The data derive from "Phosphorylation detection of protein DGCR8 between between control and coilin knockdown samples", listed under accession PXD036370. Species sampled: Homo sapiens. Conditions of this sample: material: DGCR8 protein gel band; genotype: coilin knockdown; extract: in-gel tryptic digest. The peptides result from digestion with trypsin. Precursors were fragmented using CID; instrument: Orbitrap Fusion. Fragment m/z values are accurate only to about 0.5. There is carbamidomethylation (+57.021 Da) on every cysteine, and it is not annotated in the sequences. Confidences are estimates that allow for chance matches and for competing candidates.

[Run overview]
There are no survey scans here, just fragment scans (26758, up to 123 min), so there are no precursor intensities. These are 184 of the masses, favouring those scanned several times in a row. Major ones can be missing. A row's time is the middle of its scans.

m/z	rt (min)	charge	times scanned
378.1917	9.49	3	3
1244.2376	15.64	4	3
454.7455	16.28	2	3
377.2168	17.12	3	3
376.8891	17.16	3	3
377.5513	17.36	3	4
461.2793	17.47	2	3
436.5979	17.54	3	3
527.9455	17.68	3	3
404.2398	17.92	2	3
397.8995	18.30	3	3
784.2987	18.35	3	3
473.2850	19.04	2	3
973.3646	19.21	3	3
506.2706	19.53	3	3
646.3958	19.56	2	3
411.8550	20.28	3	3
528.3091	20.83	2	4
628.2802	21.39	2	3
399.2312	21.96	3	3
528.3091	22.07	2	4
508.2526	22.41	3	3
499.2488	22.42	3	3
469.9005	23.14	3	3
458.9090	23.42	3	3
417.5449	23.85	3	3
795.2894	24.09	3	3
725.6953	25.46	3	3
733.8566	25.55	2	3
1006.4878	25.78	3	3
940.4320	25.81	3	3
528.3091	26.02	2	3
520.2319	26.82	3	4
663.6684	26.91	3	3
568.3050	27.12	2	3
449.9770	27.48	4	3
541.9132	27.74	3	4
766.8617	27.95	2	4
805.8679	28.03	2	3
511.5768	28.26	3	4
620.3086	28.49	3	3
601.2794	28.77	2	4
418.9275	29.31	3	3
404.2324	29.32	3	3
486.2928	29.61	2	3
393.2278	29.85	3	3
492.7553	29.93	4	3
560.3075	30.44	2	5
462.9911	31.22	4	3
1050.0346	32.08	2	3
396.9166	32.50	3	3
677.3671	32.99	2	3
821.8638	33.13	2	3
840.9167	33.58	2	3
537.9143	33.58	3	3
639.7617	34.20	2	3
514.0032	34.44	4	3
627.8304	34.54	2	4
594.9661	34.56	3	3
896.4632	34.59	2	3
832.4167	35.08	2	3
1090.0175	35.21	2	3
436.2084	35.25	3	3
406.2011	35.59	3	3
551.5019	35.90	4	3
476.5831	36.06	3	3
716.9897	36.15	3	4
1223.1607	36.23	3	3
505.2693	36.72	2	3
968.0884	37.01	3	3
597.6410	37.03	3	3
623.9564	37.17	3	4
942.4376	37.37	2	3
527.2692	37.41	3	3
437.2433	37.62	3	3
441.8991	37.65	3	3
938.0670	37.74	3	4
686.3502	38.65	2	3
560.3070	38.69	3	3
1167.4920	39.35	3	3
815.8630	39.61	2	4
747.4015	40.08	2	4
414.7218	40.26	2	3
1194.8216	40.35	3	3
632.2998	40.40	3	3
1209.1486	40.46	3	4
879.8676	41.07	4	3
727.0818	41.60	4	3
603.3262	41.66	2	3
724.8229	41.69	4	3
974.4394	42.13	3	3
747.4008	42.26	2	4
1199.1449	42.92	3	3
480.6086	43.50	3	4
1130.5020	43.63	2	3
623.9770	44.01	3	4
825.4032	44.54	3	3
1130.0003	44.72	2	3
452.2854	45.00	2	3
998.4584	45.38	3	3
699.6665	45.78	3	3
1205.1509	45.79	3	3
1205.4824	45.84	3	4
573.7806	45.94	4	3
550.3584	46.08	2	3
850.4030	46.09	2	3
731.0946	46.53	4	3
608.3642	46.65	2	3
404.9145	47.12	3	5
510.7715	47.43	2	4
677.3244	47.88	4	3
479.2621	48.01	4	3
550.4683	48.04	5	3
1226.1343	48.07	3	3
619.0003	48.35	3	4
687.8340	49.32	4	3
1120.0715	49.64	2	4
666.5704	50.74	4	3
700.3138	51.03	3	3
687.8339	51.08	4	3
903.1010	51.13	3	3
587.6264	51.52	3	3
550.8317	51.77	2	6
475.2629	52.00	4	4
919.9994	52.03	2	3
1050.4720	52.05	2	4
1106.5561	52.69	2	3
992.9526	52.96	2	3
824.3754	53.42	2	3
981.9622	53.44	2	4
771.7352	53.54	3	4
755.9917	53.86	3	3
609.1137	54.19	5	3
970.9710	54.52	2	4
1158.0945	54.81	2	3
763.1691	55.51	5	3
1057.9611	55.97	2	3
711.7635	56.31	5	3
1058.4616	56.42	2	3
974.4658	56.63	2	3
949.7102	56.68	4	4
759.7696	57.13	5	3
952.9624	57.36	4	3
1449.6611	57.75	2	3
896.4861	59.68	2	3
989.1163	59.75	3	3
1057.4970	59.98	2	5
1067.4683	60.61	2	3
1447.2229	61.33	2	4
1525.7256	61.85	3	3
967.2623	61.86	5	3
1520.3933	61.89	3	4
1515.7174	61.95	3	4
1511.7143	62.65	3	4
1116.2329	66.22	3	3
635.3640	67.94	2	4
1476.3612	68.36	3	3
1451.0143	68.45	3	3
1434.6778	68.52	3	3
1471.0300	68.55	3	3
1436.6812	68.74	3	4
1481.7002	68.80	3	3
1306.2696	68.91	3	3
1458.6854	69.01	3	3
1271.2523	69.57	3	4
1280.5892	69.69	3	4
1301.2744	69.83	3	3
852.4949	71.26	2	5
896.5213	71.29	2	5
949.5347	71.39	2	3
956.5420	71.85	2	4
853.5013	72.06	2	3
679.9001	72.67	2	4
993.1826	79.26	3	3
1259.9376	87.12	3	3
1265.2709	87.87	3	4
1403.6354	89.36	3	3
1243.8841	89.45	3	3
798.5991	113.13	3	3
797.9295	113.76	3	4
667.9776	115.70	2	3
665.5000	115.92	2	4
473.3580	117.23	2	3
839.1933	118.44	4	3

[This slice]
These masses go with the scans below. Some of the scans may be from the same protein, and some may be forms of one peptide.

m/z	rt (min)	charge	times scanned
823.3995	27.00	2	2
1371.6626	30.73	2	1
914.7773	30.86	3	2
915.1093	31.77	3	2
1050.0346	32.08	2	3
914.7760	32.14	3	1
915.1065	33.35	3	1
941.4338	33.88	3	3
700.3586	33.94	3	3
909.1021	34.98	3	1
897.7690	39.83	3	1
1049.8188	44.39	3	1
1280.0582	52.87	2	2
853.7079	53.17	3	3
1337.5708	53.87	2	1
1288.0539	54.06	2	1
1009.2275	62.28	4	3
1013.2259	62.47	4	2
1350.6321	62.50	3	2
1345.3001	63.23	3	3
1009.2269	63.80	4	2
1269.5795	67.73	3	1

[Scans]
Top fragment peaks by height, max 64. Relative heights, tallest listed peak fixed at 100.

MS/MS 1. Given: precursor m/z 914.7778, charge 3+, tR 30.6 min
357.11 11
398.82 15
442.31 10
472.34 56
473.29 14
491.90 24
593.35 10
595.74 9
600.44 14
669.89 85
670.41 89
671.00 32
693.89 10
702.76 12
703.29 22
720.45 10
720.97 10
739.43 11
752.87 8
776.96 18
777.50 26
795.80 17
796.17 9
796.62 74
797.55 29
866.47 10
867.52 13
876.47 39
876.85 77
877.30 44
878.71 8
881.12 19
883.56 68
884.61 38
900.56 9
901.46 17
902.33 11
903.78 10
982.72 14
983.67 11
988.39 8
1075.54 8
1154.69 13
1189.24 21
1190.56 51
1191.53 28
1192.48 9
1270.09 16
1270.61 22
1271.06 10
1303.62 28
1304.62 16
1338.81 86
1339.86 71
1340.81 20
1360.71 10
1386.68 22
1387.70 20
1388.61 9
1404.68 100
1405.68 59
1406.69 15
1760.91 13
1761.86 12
Best hit: DNEEREQSSDLTPSGDVSPVKPLSR
Probability: 0.99
Also possible: none
Source protein: Microprocessor complex subunit DGCR8 (DGCR8, Q8WYQ5)
Fragment matches:
ion	m/z
y4	472.34
y5	600.44
y7	796.62
y7++	398.82
y8	883.56
y9	982.72
y9++	491.90
y11	1154.69
y13	1338.81
y13++	669.89
y14++	720.45
y15++	776.96
y22+++	795.80
y24+++	876.85
b7	901.46
b8	988.39
b9	1075.54
b10	1190.56
b10++	595.74
b11	1303.62
b12	1404.68
b12++	703.29
b16	1760.91
b16++	881.12
b12-H2O	1386.68
b12-H2O++	693.89
y8++ or b7-H2O++	442.31
y4 isotope	473.29
y7 isotope	797.55
y8 isotope	884.61
b7 isotope	902.33
y9 isotope	983.67
b10 isotope	1191.53
b11 isotope	1304.62
y13 isotope	1339.86
b12-H2O isotope	1387.70
b12 isotope	1405.68
b16 isotope	1761.86

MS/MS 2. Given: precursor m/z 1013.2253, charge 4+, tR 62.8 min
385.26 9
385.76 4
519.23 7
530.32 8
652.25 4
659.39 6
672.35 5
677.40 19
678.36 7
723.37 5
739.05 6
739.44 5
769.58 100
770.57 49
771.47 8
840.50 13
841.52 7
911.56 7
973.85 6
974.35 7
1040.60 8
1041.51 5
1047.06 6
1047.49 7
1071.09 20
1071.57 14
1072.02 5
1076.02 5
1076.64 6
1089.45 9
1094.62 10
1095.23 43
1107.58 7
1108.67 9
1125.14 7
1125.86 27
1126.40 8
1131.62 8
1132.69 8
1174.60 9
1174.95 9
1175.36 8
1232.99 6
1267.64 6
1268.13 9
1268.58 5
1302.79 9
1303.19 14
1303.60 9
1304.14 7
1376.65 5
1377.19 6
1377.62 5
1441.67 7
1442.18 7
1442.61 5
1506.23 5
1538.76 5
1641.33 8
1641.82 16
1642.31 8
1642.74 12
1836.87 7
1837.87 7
Best hit: SAELEFPLDEPDSM[Dioxidation]GADPGPPDEKDPLGAEAAPGALGQVK
Probability: 0.35
Also possible: none
Source protein: Microprocessor complex subunit DGCR8 (DGCR8, Q8WYQ5), if the peptide is right
Fragment matches:
ion	m/z
y8	769.58
y8++	385.26
y9	840.50
y10	911.56
y11	1040.60
y23++	1107.58
y35+++	1174.60
b5	530.32
b6	677.40
b10	1131.62
b17	1836.87
b27++	1441.67
b32++	1641.33
y12-NH3	1094.62
b6-H2O	659.39
b6 isotope	678.36
y8 isotope	770.57
y9 isotope	841.52
y11 isotope	1041.51
b17 isotope	1837.87

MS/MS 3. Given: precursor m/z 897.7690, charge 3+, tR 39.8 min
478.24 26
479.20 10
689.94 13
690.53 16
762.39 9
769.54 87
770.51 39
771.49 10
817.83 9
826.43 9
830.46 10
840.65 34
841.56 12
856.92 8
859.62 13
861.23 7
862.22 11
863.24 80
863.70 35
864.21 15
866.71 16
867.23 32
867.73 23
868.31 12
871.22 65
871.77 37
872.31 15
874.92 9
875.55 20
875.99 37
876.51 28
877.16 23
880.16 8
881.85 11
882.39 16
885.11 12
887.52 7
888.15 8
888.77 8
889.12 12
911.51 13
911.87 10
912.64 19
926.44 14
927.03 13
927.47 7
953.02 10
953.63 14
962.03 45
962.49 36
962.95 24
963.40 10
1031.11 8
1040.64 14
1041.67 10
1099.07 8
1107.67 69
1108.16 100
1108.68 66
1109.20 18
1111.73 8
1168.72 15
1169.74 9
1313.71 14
Best hit: SM[Oxidation]GADPGPPDEKDPLGAEAAPGALGQVK
Probability: 0.90
Also possible: none
Source protein: Microprocessor complex subunit DGCR8 (DGCR8, Q8WYQ5)
Fragment matches:
ion	m/z
y8	769.54
y9	840.65
y10	911.51
y11	1040.64
y12	1111.73
y13	1168.72
y15++	689.94
y18++	875.99
y23++	1107.67
b5	478.24
b13	1313.71
b15++	762.39
b19++	926.44
b20++	962.03
b20-H2O++	953.02
b9 or b17++	826.43
b5 isotope	479.20
y8 isotope	770.51
y9 isotope	841.56
y11 isotope	1041.67
y13 isotope	1169.74

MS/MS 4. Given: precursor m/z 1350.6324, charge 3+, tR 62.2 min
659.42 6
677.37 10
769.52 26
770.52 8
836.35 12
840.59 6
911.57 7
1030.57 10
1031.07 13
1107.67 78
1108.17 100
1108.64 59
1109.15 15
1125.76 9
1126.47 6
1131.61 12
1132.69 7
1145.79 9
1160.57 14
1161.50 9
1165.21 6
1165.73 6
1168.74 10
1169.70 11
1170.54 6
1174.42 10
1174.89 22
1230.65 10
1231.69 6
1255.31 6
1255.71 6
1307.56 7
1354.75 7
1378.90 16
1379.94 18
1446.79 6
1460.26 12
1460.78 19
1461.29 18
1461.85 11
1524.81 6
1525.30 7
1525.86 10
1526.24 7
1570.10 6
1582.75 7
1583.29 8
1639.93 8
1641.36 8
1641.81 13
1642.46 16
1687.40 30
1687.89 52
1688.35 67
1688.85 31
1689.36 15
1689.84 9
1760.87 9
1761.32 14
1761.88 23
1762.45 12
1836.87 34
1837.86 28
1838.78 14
Best hit: SAELEFPLDEP[Oxidation]DSM[Oxidation]GADPGPPDEKDPLGAEAAPGALGQVK
Probability: 0.35
Also possible: none
Source protein: Microprocessor complex subunit DGCR8 (DGCR8, Q8WYQ5), if the peptide is right
Fragment matches:
ion	m/z
y8	769.52
y9	840.59
y10	911.57
y13	1168.74
y15	1378.90
y21++	1030.57
y23++	1107.67
y24++	1165.21
y30++	1460.26
y31++	1524.81
y34++	1687.40
y35++	1761.32
y35+++	1174.42
y37+++	1255.31
b6	677.37
b10	1131.61
b13	1446.79
b17	1836.87
b30++	1570.10
b32++	1641.36
b6-H2O	659.42
b28-H2O++	1461.29
y8 isotope	770.52
b10 isotope	1132.69
b17 isotope	1837.86

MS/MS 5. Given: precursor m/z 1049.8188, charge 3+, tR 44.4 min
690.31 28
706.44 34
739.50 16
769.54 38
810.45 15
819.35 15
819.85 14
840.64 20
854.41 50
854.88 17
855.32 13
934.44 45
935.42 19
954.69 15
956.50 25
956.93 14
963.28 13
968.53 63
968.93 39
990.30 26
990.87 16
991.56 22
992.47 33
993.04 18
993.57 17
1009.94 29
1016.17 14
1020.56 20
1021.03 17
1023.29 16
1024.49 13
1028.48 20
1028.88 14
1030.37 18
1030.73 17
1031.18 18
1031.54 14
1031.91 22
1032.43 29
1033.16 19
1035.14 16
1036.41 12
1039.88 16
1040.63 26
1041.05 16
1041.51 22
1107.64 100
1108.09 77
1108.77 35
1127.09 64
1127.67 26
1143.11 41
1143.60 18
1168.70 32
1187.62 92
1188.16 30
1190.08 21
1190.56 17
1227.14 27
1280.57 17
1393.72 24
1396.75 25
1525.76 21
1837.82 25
Against scan 3, the neutral mass is about 456.15 Da heavier. The peaks in common include scan 3's y8, y9, y11, y13 and y23++. Shifted by that mass, divided by the ion's charge: that scan's b15++ to 990.87 (b19++ here), b20++ to 1190.08 (b24++ here).
Best hit: DEPDSM[Oxidation]GADPGPPDEKDPLGAEAAPGALGQVK
Probability: 0.85
Also possible: none
Source protein: Microprocessor complex subunit DGCR8 (DGCR8, Q8WYQ5)
Fragment matches:
ion	m/z
y8	769.54
y9	840.64
y11	1040.63
y13	1168.70
y21++	1030.73
y22+++	706.44
y23++	1107.64
y30+++	968.53
b8	819.35
b19++	990.87
b24++	1190.08
b20-H2O++	1009.94

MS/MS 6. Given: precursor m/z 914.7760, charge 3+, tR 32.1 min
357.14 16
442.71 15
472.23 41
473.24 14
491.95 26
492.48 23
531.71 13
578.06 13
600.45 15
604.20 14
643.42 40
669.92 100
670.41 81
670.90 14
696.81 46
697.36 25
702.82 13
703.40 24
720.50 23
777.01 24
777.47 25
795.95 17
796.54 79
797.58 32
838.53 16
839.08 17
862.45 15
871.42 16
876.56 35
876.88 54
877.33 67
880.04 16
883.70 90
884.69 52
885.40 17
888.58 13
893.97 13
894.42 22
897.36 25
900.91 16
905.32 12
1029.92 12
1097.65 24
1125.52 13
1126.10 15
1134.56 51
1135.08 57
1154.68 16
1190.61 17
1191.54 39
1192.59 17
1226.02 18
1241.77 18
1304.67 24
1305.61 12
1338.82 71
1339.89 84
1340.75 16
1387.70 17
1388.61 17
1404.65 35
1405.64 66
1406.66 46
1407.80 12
Same precursor as scan 1, but 2 min later. Shared peaks include that scan's y8, y9++, y11, y13, y13++, y14++, y15++ and y24+++.
Best hit: DNEEREQSSDLTPSGDVSPVKPLSR
Probability: 0.99
Also possible: none
Source protein: Microprocessor complex subunit DGCR8 (DGCR8, Q8WYQ5)
Fragment matches:
ion	m/z
y4	472.23
y5	600.45
y7	796.54
y8	883.70
y9++	491.95
y10	1097.65
y11	1154.68
y11++	578.06
y12	1241.77
y13	1338.82
y13++	669.92
y14++	720.50
y15++	777.01
y23+++	838.53
y24+++	876.88
b10	1190.61
b12	1404.65
b12++	702.82
y4 isotope	473.24
y7 isotope	797.58
y8 isotope	884.69

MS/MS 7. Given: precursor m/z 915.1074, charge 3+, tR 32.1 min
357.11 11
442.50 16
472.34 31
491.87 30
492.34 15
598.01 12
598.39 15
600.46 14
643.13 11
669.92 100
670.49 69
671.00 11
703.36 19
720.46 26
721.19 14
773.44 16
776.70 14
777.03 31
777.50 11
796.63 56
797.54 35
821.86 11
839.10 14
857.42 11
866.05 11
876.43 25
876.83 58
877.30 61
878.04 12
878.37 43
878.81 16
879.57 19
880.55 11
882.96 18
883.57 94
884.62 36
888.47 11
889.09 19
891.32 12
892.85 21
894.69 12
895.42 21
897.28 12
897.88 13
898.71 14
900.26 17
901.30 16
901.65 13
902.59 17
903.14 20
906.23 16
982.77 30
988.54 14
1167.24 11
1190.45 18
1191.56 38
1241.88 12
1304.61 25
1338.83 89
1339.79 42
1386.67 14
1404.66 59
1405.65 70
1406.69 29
Best hit: DN[Deamidated]EEREQSSDLTPSGDVSPVKPLSR
Probability: 0.40
Also possible: DNEEREQSSDLTPSGDVSPVKPLSR as its M+1 isotope, probability 0.20; DNEEREQ[Deamidated]SSDLTPSGDVSPVKPLSR, probability 0.20
Source protein: Microprocessor complex subunit DGCR8 (DGCR8, Q8WYQ5), if the peptide is right
Fragment matches under the best match:
ion	m/z
y4	472.34
y5	600.46
y7	796.63
y8	883.57
y8++	442.50
y9	982.77
y9++	491.87
y13	1338.83
y13++	669.92
y14++	720.46
y15++	777.03
y24+++	876.83
b10	1191.56
b11	1304.61
b12	1405.65
b12++	703.36
b24+++	857.42
b23++ or y12	1241.88
y7 isotope	797.54
y8 isotope	884.62
y13 isotope	1339.79
b12 isotope	1406.69

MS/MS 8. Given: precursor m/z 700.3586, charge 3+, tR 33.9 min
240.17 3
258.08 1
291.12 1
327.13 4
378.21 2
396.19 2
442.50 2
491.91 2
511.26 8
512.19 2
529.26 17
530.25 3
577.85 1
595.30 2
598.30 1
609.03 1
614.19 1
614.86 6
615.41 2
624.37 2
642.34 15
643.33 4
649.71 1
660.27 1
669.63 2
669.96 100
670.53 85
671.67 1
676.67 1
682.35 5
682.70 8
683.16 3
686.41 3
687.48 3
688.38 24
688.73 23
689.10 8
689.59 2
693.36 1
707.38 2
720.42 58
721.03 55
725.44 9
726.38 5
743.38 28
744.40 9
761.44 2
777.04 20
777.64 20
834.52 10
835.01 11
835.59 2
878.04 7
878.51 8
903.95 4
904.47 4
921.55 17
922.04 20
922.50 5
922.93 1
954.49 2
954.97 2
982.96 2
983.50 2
Compared with scan 6, this peptide measures about 643.25 Da lighter. Shared peaks include scan 6's y13++, y14++ and y15++. Shifted by that mass: scan 6's b12 to 761.44 (b7 here).
Best hit: EQSSDLTPSGDVSPVKPLSR
Probability: 0.90
Also possible: none
Source protein: Microprocessor complex subunit DGCR8 (DGCR8, Q8WYQ5)
Fragment matches:
ion	m/z
y13++	669.96
y14++	720.42
y15++	777.04
y16++	834.52
y17++	878.04
y18++	921.55
b7	761.44
y6-NH3	682.35
b2-H2O	240.17
b3-H2O	327.13
b5-H2O	529.26
b6-H2O	642.34
b7-H2O	743.38
b6-H2O isotope	643.33
b7-H2O isotope	744.40

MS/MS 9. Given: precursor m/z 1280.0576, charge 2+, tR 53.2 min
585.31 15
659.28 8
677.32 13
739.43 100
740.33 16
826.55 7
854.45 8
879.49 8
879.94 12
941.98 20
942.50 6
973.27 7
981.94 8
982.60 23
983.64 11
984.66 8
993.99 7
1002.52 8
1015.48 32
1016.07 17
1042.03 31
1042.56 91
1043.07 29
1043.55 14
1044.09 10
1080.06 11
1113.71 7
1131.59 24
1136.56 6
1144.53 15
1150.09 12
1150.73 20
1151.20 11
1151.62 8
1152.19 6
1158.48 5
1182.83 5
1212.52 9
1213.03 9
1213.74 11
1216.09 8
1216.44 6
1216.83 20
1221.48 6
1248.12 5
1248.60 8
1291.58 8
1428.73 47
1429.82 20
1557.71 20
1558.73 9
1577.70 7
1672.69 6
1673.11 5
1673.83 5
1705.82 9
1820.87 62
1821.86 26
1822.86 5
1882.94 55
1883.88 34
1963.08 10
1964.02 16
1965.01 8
Best hit: SAELEFPLDEPDSM[Oxidation]GADPGPPDEK
Probability: 0.99
Also possible: none
Source protein: Microprocessor complex subunit DGCR8 (DGCR8, Q8WYQ5)
Fragment matches:
ion	m/z
y5	585.31
y7	739.43
y8	854.45
y10	982.60
y12	1216.83
y14	1428.73
y15	1557.71
y16	1672.69
y18	1882.94
y18++	941.98
y19++	1015.48
y20++	1080.06
y21++	1136.56
b6	677.32
b9	1002.52
b10	1131.59
b14	1577.70
b16	1705.82
b17	1820.87
b6-H2O	659.28
b10-H2O	1113.71
y7 isotope	740.33
y10 isotope	983.64
y14 isotope	1429.82
y15 isotope	1558.73
b17 isotope	1821.86
y18 isotope	1883.88

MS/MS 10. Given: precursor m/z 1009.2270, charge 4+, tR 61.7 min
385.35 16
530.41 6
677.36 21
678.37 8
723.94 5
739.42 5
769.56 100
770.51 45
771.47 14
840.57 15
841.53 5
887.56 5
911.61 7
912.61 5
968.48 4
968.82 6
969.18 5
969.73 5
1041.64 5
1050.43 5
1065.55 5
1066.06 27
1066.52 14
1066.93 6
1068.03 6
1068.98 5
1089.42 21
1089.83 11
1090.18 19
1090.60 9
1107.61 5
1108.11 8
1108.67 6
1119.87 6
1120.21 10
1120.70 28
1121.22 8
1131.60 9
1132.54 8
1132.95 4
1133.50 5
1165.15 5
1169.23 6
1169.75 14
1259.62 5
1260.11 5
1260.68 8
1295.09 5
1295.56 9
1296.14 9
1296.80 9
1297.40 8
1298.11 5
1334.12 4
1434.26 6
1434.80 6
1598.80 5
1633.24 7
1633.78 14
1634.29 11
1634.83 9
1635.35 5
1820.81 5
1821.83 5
Relative to scan 5, the neutral mass is about 886.44 Da heavier. Recurring here: scan 5's y8, y9 and y23++. Moved by the same mass, divided by the ion's charge: that scan's b24++ to 1633.24 (b32++ here).
Best hit: SAELEFPLDEPDSM[Oxidation]GADPGPPDEKDPLGAEAAPGALGQVK
Probability: 0.90
Also possible: none
Source protein: Microprocessor complex subunit DGCR8 (DGCR8, Q8WYQ5)
Fragment matches:
ion	m/z
y8	769.56
y8++	385.35
y9	840.57
y10	911.61
y23++	1107.61
y24++	1165.15
y34+++	1120.21
b5	530.41
b6	677.36
b8	887.56
b10	1131.60
b17	1820.81
b32++	1633.24
b6 isotope	678.37
y8 isotope	770.51
y9 isotope	841.53
y10 isotope	912.61
b10 isotope	1132.54
b17 isotope	1821.83

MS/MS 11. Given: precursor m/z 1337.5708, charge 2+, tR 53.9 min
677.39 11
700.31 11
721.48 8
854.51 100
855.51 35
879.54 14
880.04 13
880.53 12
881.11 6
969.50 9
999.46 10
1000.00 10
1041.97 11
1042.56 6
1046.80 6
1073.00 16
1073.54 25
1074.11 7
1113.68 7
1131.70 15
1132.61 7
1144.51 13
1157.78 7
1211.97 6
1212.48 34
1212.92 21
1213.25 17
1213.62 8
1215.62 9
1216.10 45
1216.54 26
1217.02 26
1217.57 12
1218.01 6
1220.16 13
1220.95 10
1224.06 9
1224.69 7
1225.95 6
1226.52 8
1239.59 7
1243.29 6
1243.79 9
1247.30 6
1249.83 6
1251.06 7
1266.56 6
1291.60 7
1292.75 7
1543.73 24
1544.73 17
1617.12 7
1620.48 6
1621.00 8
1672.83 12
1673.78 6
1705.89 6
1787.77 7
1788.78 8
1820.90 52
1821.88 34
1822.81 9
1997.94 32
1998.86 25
Compared with scan 9, this peptide measures about 115.03 Da heavier. Recurring here: scan 9's b6, b10, b16 and b17. Moved by the same mass: scan 9's y5 to 700.31 (y6 here), y7 to 854.51 (y8 here), y8 to 969.50 (y9 here), y14 to 1543.73 (y15 here), y15 to 1672.83 (y16 here).
Best hit: SAELEFPLDEPDSM[Oxidation]GADPGPPDEKD
Probability: 0.90
Also possible: none
Source protein: Microprocessor complex subunit DGCR8 (DGCR8, Q8WYQ5)
Fragment matches:
ion	m/z
y6	700.31
y8	854.51
y9	969.50
y15	1543.73
y16	1672.83
y17	1787.77
y19	1997.94
y19++	999.46
y20++	1073.00
b6	677.39
b10	1131.70
b16	1705.89
b17	1820.90
y12-H2O	1226.52
y23-H2O++	1249.83
b10-H2O	1113.68
y8 isotope	855.51
b10 isotope	1132.61
y15 isotope	1544.73
y16 isotope	1673.78
y17 isotope	1788.78
b17 isotope	1821.88
y19 isotope	1998.86

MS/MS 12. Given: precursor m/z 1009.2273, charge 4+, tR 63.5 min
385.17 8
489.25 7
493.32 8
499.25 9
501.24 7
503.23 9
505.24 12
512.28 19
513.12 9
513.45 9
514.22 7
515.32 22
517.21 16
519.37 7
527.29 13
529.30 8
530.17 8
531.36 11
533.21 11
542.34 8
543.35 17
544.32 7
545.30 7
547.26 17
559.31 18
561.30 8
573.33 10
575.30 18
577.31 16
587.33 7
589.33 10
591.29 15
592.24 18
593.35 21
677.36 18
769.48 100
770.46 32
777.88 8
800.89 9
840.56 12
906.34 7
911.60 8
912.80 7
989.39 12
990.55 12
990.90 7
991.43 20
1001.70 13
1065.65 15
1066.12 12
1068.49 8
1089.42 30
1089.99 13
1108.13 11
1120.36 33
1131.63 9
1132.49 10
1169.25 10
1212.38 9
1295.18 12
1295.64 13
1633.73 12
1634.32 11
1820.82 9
Best hit: SAELEFPLDEPDSM[Oxidation]GADPGPPDEKDPLGAEAAPGALGQVK
Probability: 0.30
Also possible: SAELEFPLDEPDSMGADP[Oxidation]GPPDEKDPLGAEAAPGALGQVK, probability 0.05
The fragments leave the site open.
Source protein: Microprocessor complex subunit DGCR8 (DGCR8, Q8WYQ5), if the peptide is right
Fragment matches under the best match:
ion	m/z
y8	769.48
y8++	385.17
y9	840.56
y10	911.60
y25+++	800.89
y34+++	1120.36
y35+++	1169.25
b5	530.17
b6	677.36
b10	1131.63
b17	1820.82
y5-NH3	527.29
b5-H2O	512.28
y8 isotope	770.46

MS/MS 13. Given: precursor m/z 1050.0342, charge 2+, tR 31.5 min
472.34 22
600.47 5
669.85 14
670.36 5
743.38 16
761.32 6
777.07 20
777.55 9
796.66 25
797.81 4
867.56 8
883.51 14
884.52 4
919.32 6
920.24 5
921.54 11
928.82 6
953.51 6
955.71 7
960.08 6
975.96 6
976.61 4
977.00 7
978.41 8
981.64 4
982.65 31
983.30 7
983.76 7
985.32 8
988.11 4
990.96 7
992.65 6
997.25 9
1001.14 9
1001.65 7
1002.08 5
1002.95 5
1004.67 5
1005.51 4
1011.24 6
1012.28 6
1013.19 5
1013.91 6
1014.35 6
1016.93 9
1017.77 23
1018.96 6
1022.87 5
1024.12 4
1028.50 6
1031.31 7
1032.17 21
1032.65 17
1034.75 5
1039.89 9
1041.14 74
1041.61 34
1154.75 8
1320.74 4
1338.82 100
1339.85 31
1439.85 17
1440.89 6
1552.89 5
Same neutral mass as scan 8, at another charge, but 2 min earlier. Shared peaks include scan 8's b7, y13++, y15++ and y18++.
Best hit: EQSSDLTPSGDVSPVKPLSR
Probability: 0.99
Also possible: none
Source protein: Microprocessor complex subunit DGCR8 (DGCR8, Q8WYQ5)
Fragment matches:
ion	m/z
y4	472.34
y5	600.47
y7	796.66
y8	883.51
y9	982.65
y11	1154.75
y13	1338.82
y13++	669.85
y14	1439.85
y15	1552.89
y15++	777.07
y18++	921.54
b7	761.32
y13-H2O	1320.74
b7-H2O	743.38
b10-NH3 or y19++	985.32
precursor-H2O++	1041.14
y7 isotope	797.81
y8 isotope	884.52
y13 isotope	1339.85
y14 isotope	1440.89

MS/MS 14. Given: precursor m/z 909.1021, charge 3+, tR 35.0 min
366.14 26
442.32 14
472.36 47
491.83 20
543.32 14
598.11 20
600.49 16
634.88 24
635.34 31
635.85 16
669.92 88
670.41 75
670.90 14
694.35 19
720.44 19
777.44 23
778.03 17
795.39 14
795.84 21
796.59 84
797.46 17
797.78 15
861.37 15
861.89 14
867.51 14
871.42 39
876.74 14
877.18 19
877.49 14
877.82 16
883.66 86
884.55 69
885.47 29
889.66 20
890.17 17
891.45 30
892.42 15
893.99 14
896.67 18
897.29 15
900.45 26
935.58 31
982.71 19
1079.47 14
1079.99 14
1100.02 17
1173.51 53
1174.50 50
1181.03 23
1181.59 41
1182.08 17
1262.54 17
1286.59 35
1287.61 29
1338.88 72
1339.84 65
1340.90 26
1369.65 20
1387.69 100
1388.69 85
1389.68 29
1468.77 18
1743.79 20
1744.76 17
Best hit: DN[Ammonia-loss]EEREQSSDLTPSGDVSPVKPLSR
Probability: 0.30
Also possible: DNEEREQ[Ammonia-loss]SSDLTPSGDVSPVKPLSR, probability 0.05
The fragments leave the site open.
Source protein: Microprocessor complex subunit DGCR8 (DGCR8, Q8WYQ5), if the peptide is right
Fragment matches under the best match:
ion	m/z
y4	472.36
y5	600.49
y7	796.59
y8	883.66
y8++	442.32
y9	982.71
y9++	491.83
y13	1338.88
y13++	669.92
y14++	720.44
y22+++	795.84
b10	1173.51
b11	1286.59
b12	1387.69
b12++	694.35
b16	1743.79
b12-H2O	1369.65
b14-H2O++ or y15++	777.44
y7 isotope	797.46
b11 isotope	1287.61
y13 isotope	1339.84
b12 isotope	1388.69
b16 isotope	1744.76

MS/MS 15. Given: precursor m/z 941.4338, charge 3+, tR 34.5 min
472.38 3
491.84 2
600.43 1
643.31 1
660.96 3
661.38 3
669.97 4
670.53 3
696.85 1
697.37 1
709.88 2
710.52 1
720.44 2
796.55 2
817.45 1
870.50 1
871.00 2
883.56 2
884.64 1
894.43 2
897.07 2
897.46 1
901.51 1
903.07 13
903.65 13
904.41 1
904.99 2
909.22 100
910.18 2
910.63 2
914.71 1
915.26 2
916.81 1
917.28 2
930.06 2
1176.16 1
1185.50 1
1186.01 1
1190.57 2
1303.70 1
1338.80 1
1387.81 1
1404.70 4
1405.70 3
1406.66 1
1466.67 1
Best hit: DNEEREQSSDLTPS[Phospho]GDVSPVKPLSR
Probability: 0.25
Also possible: DNEEREQSSDLT[Phospho]PSGDVSPVKPLSR, probability 0.25; DNEEREQSS[Phospho]DLTPSGDVSPVKPLSR, probability 0.15; DNEEREQS[Phospho]SDLTPSGDVSPVKPLSR, probability 0.15
The fragments leave the site open.
Source protein: Microprocessor complex subunit DGCR8 (DGCR8, Q8WYQ5)
Fragment matches under the best match:
ion	m/z
y4	472.38
y12++	661.38
y13++	709.88
y24+++	903.07
b12	1404.70
y13-H3PO4++	660.96
precursor-H3PO4+++	909.22
b12 isotope	1405.70

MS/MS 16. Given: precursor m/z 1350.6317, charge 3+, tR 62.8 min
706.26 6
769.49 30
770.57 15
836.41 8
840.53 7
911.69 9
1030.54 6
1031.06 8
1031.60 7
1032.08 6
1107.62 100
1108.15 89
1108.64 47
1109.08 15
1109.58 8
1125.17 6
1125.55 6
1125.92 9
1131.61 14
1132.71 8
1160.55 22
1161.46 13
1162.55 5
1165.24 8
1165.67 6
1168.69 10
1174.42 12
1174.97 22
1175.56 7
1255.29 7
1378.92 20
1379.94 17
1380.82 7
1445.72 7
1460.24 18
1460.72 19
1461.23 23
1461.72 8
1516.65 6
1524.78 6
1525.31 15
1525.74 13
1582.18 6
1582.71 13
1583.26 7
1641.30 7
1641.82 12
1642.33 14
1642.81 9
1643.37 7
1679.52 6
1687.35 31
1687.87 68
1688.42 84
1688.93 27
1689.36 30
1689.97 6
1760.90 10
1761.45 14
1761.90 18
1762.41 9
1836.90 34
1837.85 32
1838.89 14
Best hit: SAELEFPLDEPDSM[Dioxidation]GADPGPPDEKDPLGAEAAPGALGQVK
Probability: 0.35
Also possible: none
Source protein: Microprocessor complex subunit DGCR8 (DGCR8, Q8WYQ5), if the peptide is right
Fragment matches:
ion	m/z
y8	769.49
y9	840.53
y10	911.69
y13	1168.69
y15	1378.92
y21++	1030.54
y23++	1107.62
y24++	1165.24
y30++	1460.24
y31++	1524.78
y32++	1582.71
y34++	1687.35
y34+++	1125.55
y35++	1760.90
y35+++	1174.42
y37+++	1255.29
b10	1131.61
b17	1836.90
b32++	1641.30
b28-H2O++	1461.23
y8 isotope	770.57
b10 isotope	1132.71
y15 isotope	1379.94
b17 isotope	1837.85

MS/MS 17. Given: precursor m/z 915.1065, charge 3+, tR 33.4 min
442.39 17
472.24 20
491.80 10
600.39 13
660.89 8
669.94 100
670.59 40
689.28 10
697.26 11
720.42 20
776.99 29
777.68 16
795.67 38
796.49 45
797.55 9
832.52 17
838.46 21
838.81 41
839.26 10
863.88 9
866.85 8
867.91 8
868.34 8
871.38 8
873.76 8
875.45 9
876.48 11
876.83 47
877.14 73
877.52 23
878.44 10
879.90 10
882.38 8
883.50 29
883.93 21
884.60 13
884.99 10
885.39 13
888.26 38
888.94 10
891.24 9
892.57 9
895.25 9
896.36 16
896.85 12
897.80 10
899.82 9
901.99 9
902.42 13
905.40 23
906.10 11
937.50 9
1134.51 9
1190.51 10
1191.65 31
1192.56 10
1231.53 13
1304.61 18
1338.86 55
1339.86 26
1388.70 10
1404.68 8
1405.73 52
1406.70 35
Relative to scan 1, the neutral mass is about 0.99 Da heavier. The peaks in common include that scan's y5, y7, y8, y13, y13++, y14++, y15++ and y24+++.
Best hit: DN[Deamidated]EEREQSSDLTPSGDVSPVKPLSR
Probability: 0.85
Also possible: DNEEREQ[Deamidated]SSDLTPSGDVSPVKPLSR, probability 0.05
The fragments leave the site open.
Source protein: Microprocessor complex subunit DGCR8 (DGCR8, Q8WYQ5)
Fragment matches under the best match:
ion	m/z
y5	600.39
y7	796.49
y8	883.50
y8++	442.39
y13	1338.86
y13++	669.94
y14++	720.42
y15++	776.99
y23+++	838.81
y24+++	877.14
b7	902.42
b10	1191.65
b11	1304.61
b12	1405.73
b7-NH3	885.39
y4 or b4-NH3	472.24
b14++ or y22+++	795.67
y7 isotope	797.55
b10 isotope	1192.56
y13 isotope	1339.86
b12 isotope	1406.70

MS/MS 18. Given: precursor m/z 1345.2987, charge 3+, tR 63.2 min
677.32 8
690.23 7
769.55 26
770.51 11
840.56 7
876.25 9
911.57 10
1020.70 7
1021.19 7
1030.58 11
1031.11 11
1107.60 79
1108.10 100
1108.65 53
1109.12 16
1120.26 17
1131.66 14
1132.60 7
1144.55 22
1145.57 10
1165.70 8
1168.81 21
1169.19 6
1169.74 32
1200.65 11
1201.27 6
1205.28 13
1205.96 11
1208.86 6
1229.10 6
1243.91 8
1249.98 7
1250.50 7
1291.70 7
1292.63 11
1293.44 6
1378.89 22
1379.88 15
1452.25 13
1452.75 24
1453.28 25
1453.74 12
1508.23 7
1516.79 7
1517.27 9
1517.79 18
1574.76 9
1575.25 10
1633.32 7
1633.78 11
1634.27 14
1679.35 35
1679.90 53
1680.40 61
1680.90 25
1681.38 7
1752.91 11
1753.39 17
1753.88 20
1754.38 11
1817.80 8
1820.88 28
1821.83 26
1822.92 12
Same neutral mass as scan 10, in a different charge state, but 2 min later. Shared peaks include scan 10's b10, b17, b32++, y8, y9, y10, y23++ and y34+++.
Best hit: SAELEFPLDEPDSM[Oxidation]GADPGPPDEKDPLGAEAAPGALGQVK
Probability: 0.90
Also possible: none
Source protein: Microprocessor complex subunit DGCR8 (DGCR8, Q8WYQ5)
Fragment matches:
ion	m/z
y8	769.55
y9	840.56
y10	911.57
y13	1168.81
y15	1378.89
y15++	690.23
y18++	876.25
y21++	1030.58
y23++	1107.60
y26++	1229.10
y30++	1452.25
y31++	1516.79
y34++	1679.35
y34+++	1120.26
y35++	1752.91
y35+++	1169.19
y36++	1817.80
y37+++	1249.98
b6	677.32
b10	1131.66
b17	1820.88
b32++	1633.32
b28-H2O++	1453.28
y25++ or a11	1200.65
y8 isotope	770.51
b10 isotope	1132.60
y15 isotope	1379.88
b17 isotope	1821.83

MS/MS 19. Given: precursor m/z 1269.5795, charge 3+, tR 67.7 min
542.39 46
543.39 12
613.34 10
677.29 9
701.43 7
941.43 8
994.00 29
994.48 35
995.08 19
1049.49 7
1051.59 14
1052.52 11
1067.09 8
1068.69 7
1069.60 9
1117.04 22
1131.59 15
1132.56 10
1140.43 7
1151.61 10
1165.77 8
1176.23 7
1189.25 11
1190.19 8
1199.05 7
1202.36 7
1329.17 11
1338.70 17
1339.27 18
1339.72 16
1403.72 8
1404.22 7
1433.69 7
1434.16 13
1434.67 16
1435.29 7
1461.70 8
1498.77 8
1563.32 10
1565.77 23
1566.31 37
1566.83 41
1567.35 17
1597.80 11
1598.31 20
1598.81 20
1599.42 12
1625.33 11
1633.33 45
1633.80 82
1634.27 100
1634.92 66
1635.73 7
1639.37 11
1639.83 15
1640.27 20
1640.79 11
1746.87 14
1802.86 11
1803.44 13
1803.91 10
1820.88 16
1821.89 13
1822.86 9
Compared with scan 18, the neutral mass is about 227.16 Da lighter. Recurring here: scan 18's b6, b10, b17 and b32++. Moved by the same mass, divided by the ion's charge: that scan's y8 to 542.39 (y6 here), y9 to 613.34 (y7 here), y13 to 941.43 (y11 here), y15 to 1151.61 (y13 here), y23++ to 994.48 (y21++ here).
Best hit: SAELEFPLDEPDSM[Oxidation]GADPGPPDEKDPLGAEAAPGALGQ
Probability: 0.85
Also possible: none
Source protein: Microprocessor complex subunit DGCR8 (DGCR8, Q8WYQ5)
Fragment matches:
ion	m/z
y6	542.39
y7	613.34
y11	941.43
y13	1151.61
y21++	994.48
y22++	1051.59
y25++	1189.25
y28++	1338.70
y32++	1565.77
y33++	1639.37
b6	677.29
b10	1131.59
b17	1820.88
b27++	1433.69
b31++	1597.80
b32++	1633.33
y6 isotope	543.39
b10 isotope	1132.56
b17 isotope	1821.89

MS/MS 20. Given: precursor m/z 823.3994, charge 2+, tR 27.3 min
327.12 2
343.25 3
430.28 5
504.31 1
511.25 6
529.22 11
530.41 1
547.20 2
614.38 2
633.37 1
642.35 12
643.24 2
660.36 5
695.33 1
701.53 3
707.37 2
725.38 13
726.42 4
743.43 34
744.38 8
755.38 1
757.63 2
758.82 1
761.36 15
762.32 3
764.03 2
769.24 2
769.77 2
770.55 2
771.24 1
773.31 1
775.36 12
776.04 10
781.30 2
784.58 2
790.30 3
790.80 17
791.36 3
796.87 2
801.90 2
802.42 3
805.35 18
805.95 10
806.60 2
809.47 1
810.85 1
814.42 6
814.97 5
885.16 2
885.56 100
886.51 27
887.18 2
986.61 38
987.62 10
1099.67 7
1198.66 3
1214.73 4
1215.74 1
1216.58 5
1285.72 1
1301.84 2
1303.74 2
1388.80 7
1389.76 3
Compared with scan 13, this peptide measures about 453.27 Da lighter. The peaks in common include that scan's b7. Shifted by that mass: that scan's y7 to 343.25 (y3 here), y8 to 430.28 (y4 here), y11 to 701.53 (y7 here), y13 to 885.56 (y9 here), y14 to 986.61 (y10 here).
Best hit: EQSSDLTPSGDVSPVK
Probability: 0.99
Also possible: none
Source protein: Microprocessor complex subunit DGCR8 (DGCR8, Q8WYQ5)
Fragment matches:
ion	m/z
y3	343.25
y4	430.28
y7	701.53
y9	885.56
y10	986.61
y11	1099.67
y12	1214.73
y13	1301.84
y14	1388.80
b6	660.36
b7	761.36
b12	1216.58
b13	1303.74
y8-H2O	770.55
b3-H2O	327.12
b5-H2O	529.22
b6-H2O	642.35
b7-H2O	743.43
b12-H2O	1198.66
precursor-H2O++	814.42
b5-H2O isotope	530.41
b7 isotope	762.32
y9 isotope	886.51
y10 isotope	987.62
y12 isotope	1215.74
y14 isotope	1389.76

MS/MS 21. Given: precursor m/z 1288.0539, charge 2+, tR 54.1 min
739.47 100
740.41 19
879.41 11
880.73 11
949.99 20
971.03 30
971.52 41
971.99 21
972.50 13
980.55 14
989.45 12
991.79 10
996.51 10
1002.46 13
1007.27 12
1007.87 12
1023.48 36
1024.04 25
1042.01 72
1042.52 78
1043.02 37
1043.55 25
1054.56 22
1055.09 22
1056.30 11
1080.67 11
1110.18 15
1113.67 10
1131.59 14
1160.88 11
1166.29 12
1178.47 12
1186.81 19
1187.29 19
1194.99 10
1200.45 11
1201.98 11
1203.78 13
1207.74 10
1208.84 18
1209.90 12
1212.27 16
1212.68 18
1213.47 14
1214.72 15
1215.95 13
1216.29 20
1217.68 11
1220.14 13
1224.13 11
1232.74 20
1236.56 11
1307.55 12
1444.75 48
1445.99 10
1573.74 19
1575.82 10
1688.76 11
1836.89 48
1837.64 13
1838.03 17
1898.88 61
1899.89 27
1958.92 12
Best hit: SAELEFPLDEPDSM[Dioxidation]GADPGPPDEK
Probability: 0.40
Also possible: none
Source protein: Microprocessor complex subunit DGCR8 (DGCR8, Q8WYQ5), if the peptide is right
Fragment matches:
ion	m/z
y7	739.47
y12	1232.74
y14	1444.75
y15	1573.74
y16	1688.76
y18	1898.88
y18++	949.99
y19++	1023.48
b9	1002.46
b10	1131.59
b17	1836.89
b10-H2O	1113.67
b14-H2O	1575.82
y7 isotope	740.41
y18 isotope	1899.89

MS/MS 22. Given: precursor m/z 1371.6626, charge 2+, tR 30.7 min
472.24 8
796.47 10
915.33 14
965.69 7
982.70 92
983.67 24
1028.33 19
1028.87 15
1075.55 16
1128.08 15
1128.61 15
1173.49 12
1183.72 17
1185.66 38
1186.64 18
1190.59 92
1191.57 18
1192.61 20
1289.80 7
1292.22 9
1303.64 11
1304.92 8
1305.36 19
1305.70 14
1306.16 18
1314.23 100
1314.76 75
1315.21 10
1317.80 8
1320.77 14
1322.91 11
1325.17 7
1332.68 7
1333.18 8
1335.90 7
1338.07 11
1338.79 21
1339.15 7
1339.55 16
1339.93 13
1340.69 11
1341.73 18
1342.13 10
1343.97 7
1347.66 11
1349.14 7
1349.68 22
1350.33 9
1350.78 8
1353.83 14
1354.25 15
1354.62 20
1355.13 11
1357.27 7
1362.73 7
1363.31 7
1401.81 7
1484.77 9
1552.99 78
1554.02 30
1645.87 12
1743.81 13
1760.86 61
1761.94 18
The same neutral mass as scan 1, in a different charge state and at about the same time. The peaks in common include that scan's b9, b10, b11, b16, y4, y7, y9 and y13.
Best hit: DNEEREQSSDLTPSGDVSPVKPLSR
Probability: 0.90
Also possible: none
Source protein: Microprocessor complex subunit DGCR8 (DGCR8, Q8WYQ5)
Fragment matches:
ion	m/z
y4	472.24
y7	796.47
y9	982.70
y13	1338.79
y15	1552.99
y24++	1314.23
b9	1075.55
b10	1190.59
b11	1303.64
b15	1645.87
b16	1760.86
y9-NH3	965.69
y22-H2O++	1183.72
y24-H2O++	1305.36
b10-NH3	1173.49
b13-NH3	1484.77
b16-NH3	1743.81
precursor-H2O++	1362.73
y9 isotope	983.67
b10 isotope	1191.57
y15 isotope	1554.02
b16 isotope	1761.94

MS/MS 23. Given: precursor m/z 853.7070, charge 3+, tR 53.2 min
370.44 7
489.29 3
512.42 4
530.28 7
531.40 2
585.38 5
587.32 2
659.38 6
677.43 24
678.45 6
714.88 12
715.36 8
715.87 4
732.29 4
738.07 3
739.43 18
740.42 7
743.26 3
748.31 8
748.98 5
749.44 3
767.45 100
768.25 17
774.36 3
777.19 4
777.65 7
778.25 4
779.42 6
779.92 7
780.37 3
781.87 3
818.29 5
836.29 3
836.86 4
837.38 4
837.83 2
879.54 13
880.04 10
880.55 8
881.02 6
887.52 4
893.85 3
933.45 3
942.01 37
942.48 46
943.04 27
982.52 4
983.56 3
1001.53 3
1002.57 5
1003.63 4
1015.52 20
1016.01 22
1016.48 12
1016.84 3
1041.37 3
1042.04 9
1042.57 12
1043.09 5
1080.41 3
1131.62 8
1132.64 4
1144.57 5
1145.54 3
The same neutral mass as scan 9, in a different charge state and at about the same time. The peaks in common include that scan's b6, b9, b10, y5, y7, y10, y18++ and y19++.
Best hit: SAELEFPLDEPDSM[Oxidation]GADPGPPDEK
Probability: 0.90
Also possible: none
Source protein: Microprocessor complex subunit DGCR8 (DGCR8, Q8WYQ5)
Fragment matches:
ion	m/z
y5	585.38
y7	739.43
y10	982.52
y14++	714.88
y15++	779.42
y16++	836.86
y18++	942.01
y19++	1015.52
b5	530.28
b6	677.43
b7	774.36
b8	887.52
b9	1002.57
b10	1131.62
b6-H2O	659.38
b5 isotope	531.40
b6 isotope	678.45
y7 isotope	740.42
y10 isotope	983.56
b9 isotope	1003.63
b10 isotope	1132.64

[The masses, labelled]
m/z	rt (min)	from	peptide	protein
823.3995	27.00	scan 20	EQSSDLTPSGDVSPVK	DGCR8
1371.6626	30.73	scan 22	DNEEREQSSDLTPSGDVSPVKPLSR	DGCR8
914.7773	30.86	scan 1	DNEEREQSSDLTPSGDVSPVKPLSR	DGCR8
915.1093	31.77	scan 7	DN[Deamidated]EEREQSSDLTPSGDVSPVKPLSR (only a guess)	DGCR8, if the peptide is right
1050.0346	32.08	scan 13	EQSSDLTPSGDVSPVKPLSR	DGCR8
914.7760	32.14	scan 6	DNEEREQSSDLTPSGDVSPVKPLSR	DGCR8
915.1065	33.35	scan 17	DN[Deamidated]EEREQSSDLTPSGDVSPVKPLSR (site uncertain)	DGCR8
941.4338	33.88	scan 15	DNEEREQSSDLTPS[Phospho]GDVSPVKPLSR (site uncertain)	DGCR8
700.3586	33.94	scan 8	EQSSDLTPSGDVSPVKPLSR	DGCR8
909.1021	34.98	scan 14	DN[Ammonia-loss]EEREQSSDLTPSGDVSPVKPLSR (only a guess)	DGCR8, if the peptide is right
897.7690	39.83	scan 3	SM[Oxidation]GADPGPPDEKDPLGAEAAPGALGQVK	DGCR8
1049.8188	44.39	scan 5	DEPDSM[Oxidation]GADPGPPDEKDPLGAEAAPGALGQVK	DGCR8
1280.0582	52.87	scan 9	SAELEFPLDEPDSM[Oxidation]GADPGPPDEK	DGCR8
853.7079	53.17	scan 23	SAELEFPLDEPDSM[Oxidation]GADPGPPDEK	DGCR8
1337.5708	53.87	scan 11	SAELEFPLDEPDSM[Oxidation]GADPGPPDEKD	DGCR8
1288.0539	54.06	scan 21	SAELEFPLDEPDSM[Dioxidation]GADPGPPDEK (only a guess)	DGCR8, if the peptide is right
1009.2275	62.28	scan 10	SAELEFPLDEPDSM[Oxidation]GADPGPPDEKDPLGAEAAPGALGQVK	DGCR8
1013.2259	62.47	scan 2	SAELEFPLDEPDSM[Dioxidation]GADPGPPDEKDPLGAEAAPGALGQVK (only a guess)	DGCR8, if the peptide is right
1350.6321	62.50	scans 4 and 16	SAELEFPLDEPDSM[Dioxidation]GADPGPPDEKDPLGAEAAPGALGQVK (only a guess)	DGCR8, if the peptide is right
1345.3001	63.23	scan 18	SAELEFPLDEPDSM[Oxidation]GADPGPPDEKDPLGAEAAPGALGQVK	DGCR8
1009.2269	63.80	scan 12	SAELEFPLDEPDSM[Oxidation]GADPGPPDEKDPLGAEAAPGALGQVK (only a guess)	DGCR8, if the peptide is right
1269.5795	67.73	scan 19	SAELEFPLDEPDSM[Oxidation]GADPGPPDEKDPLGAEAAPGALGQ	DGCR8

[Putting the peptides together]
- Scans 1, 3, 5, 6, 8, 9, 10, 11, 13, 15, 17, 18, 19, 20, 22 and 23: 9 peptides of Microprocessor complex subunit DGCR8 (DGCR8, Q8WYQ5). These scans cover residues 360-424 of its 773 residues. Scans 2, 4, 7, 12, 14, 16 and 21 may belong here too.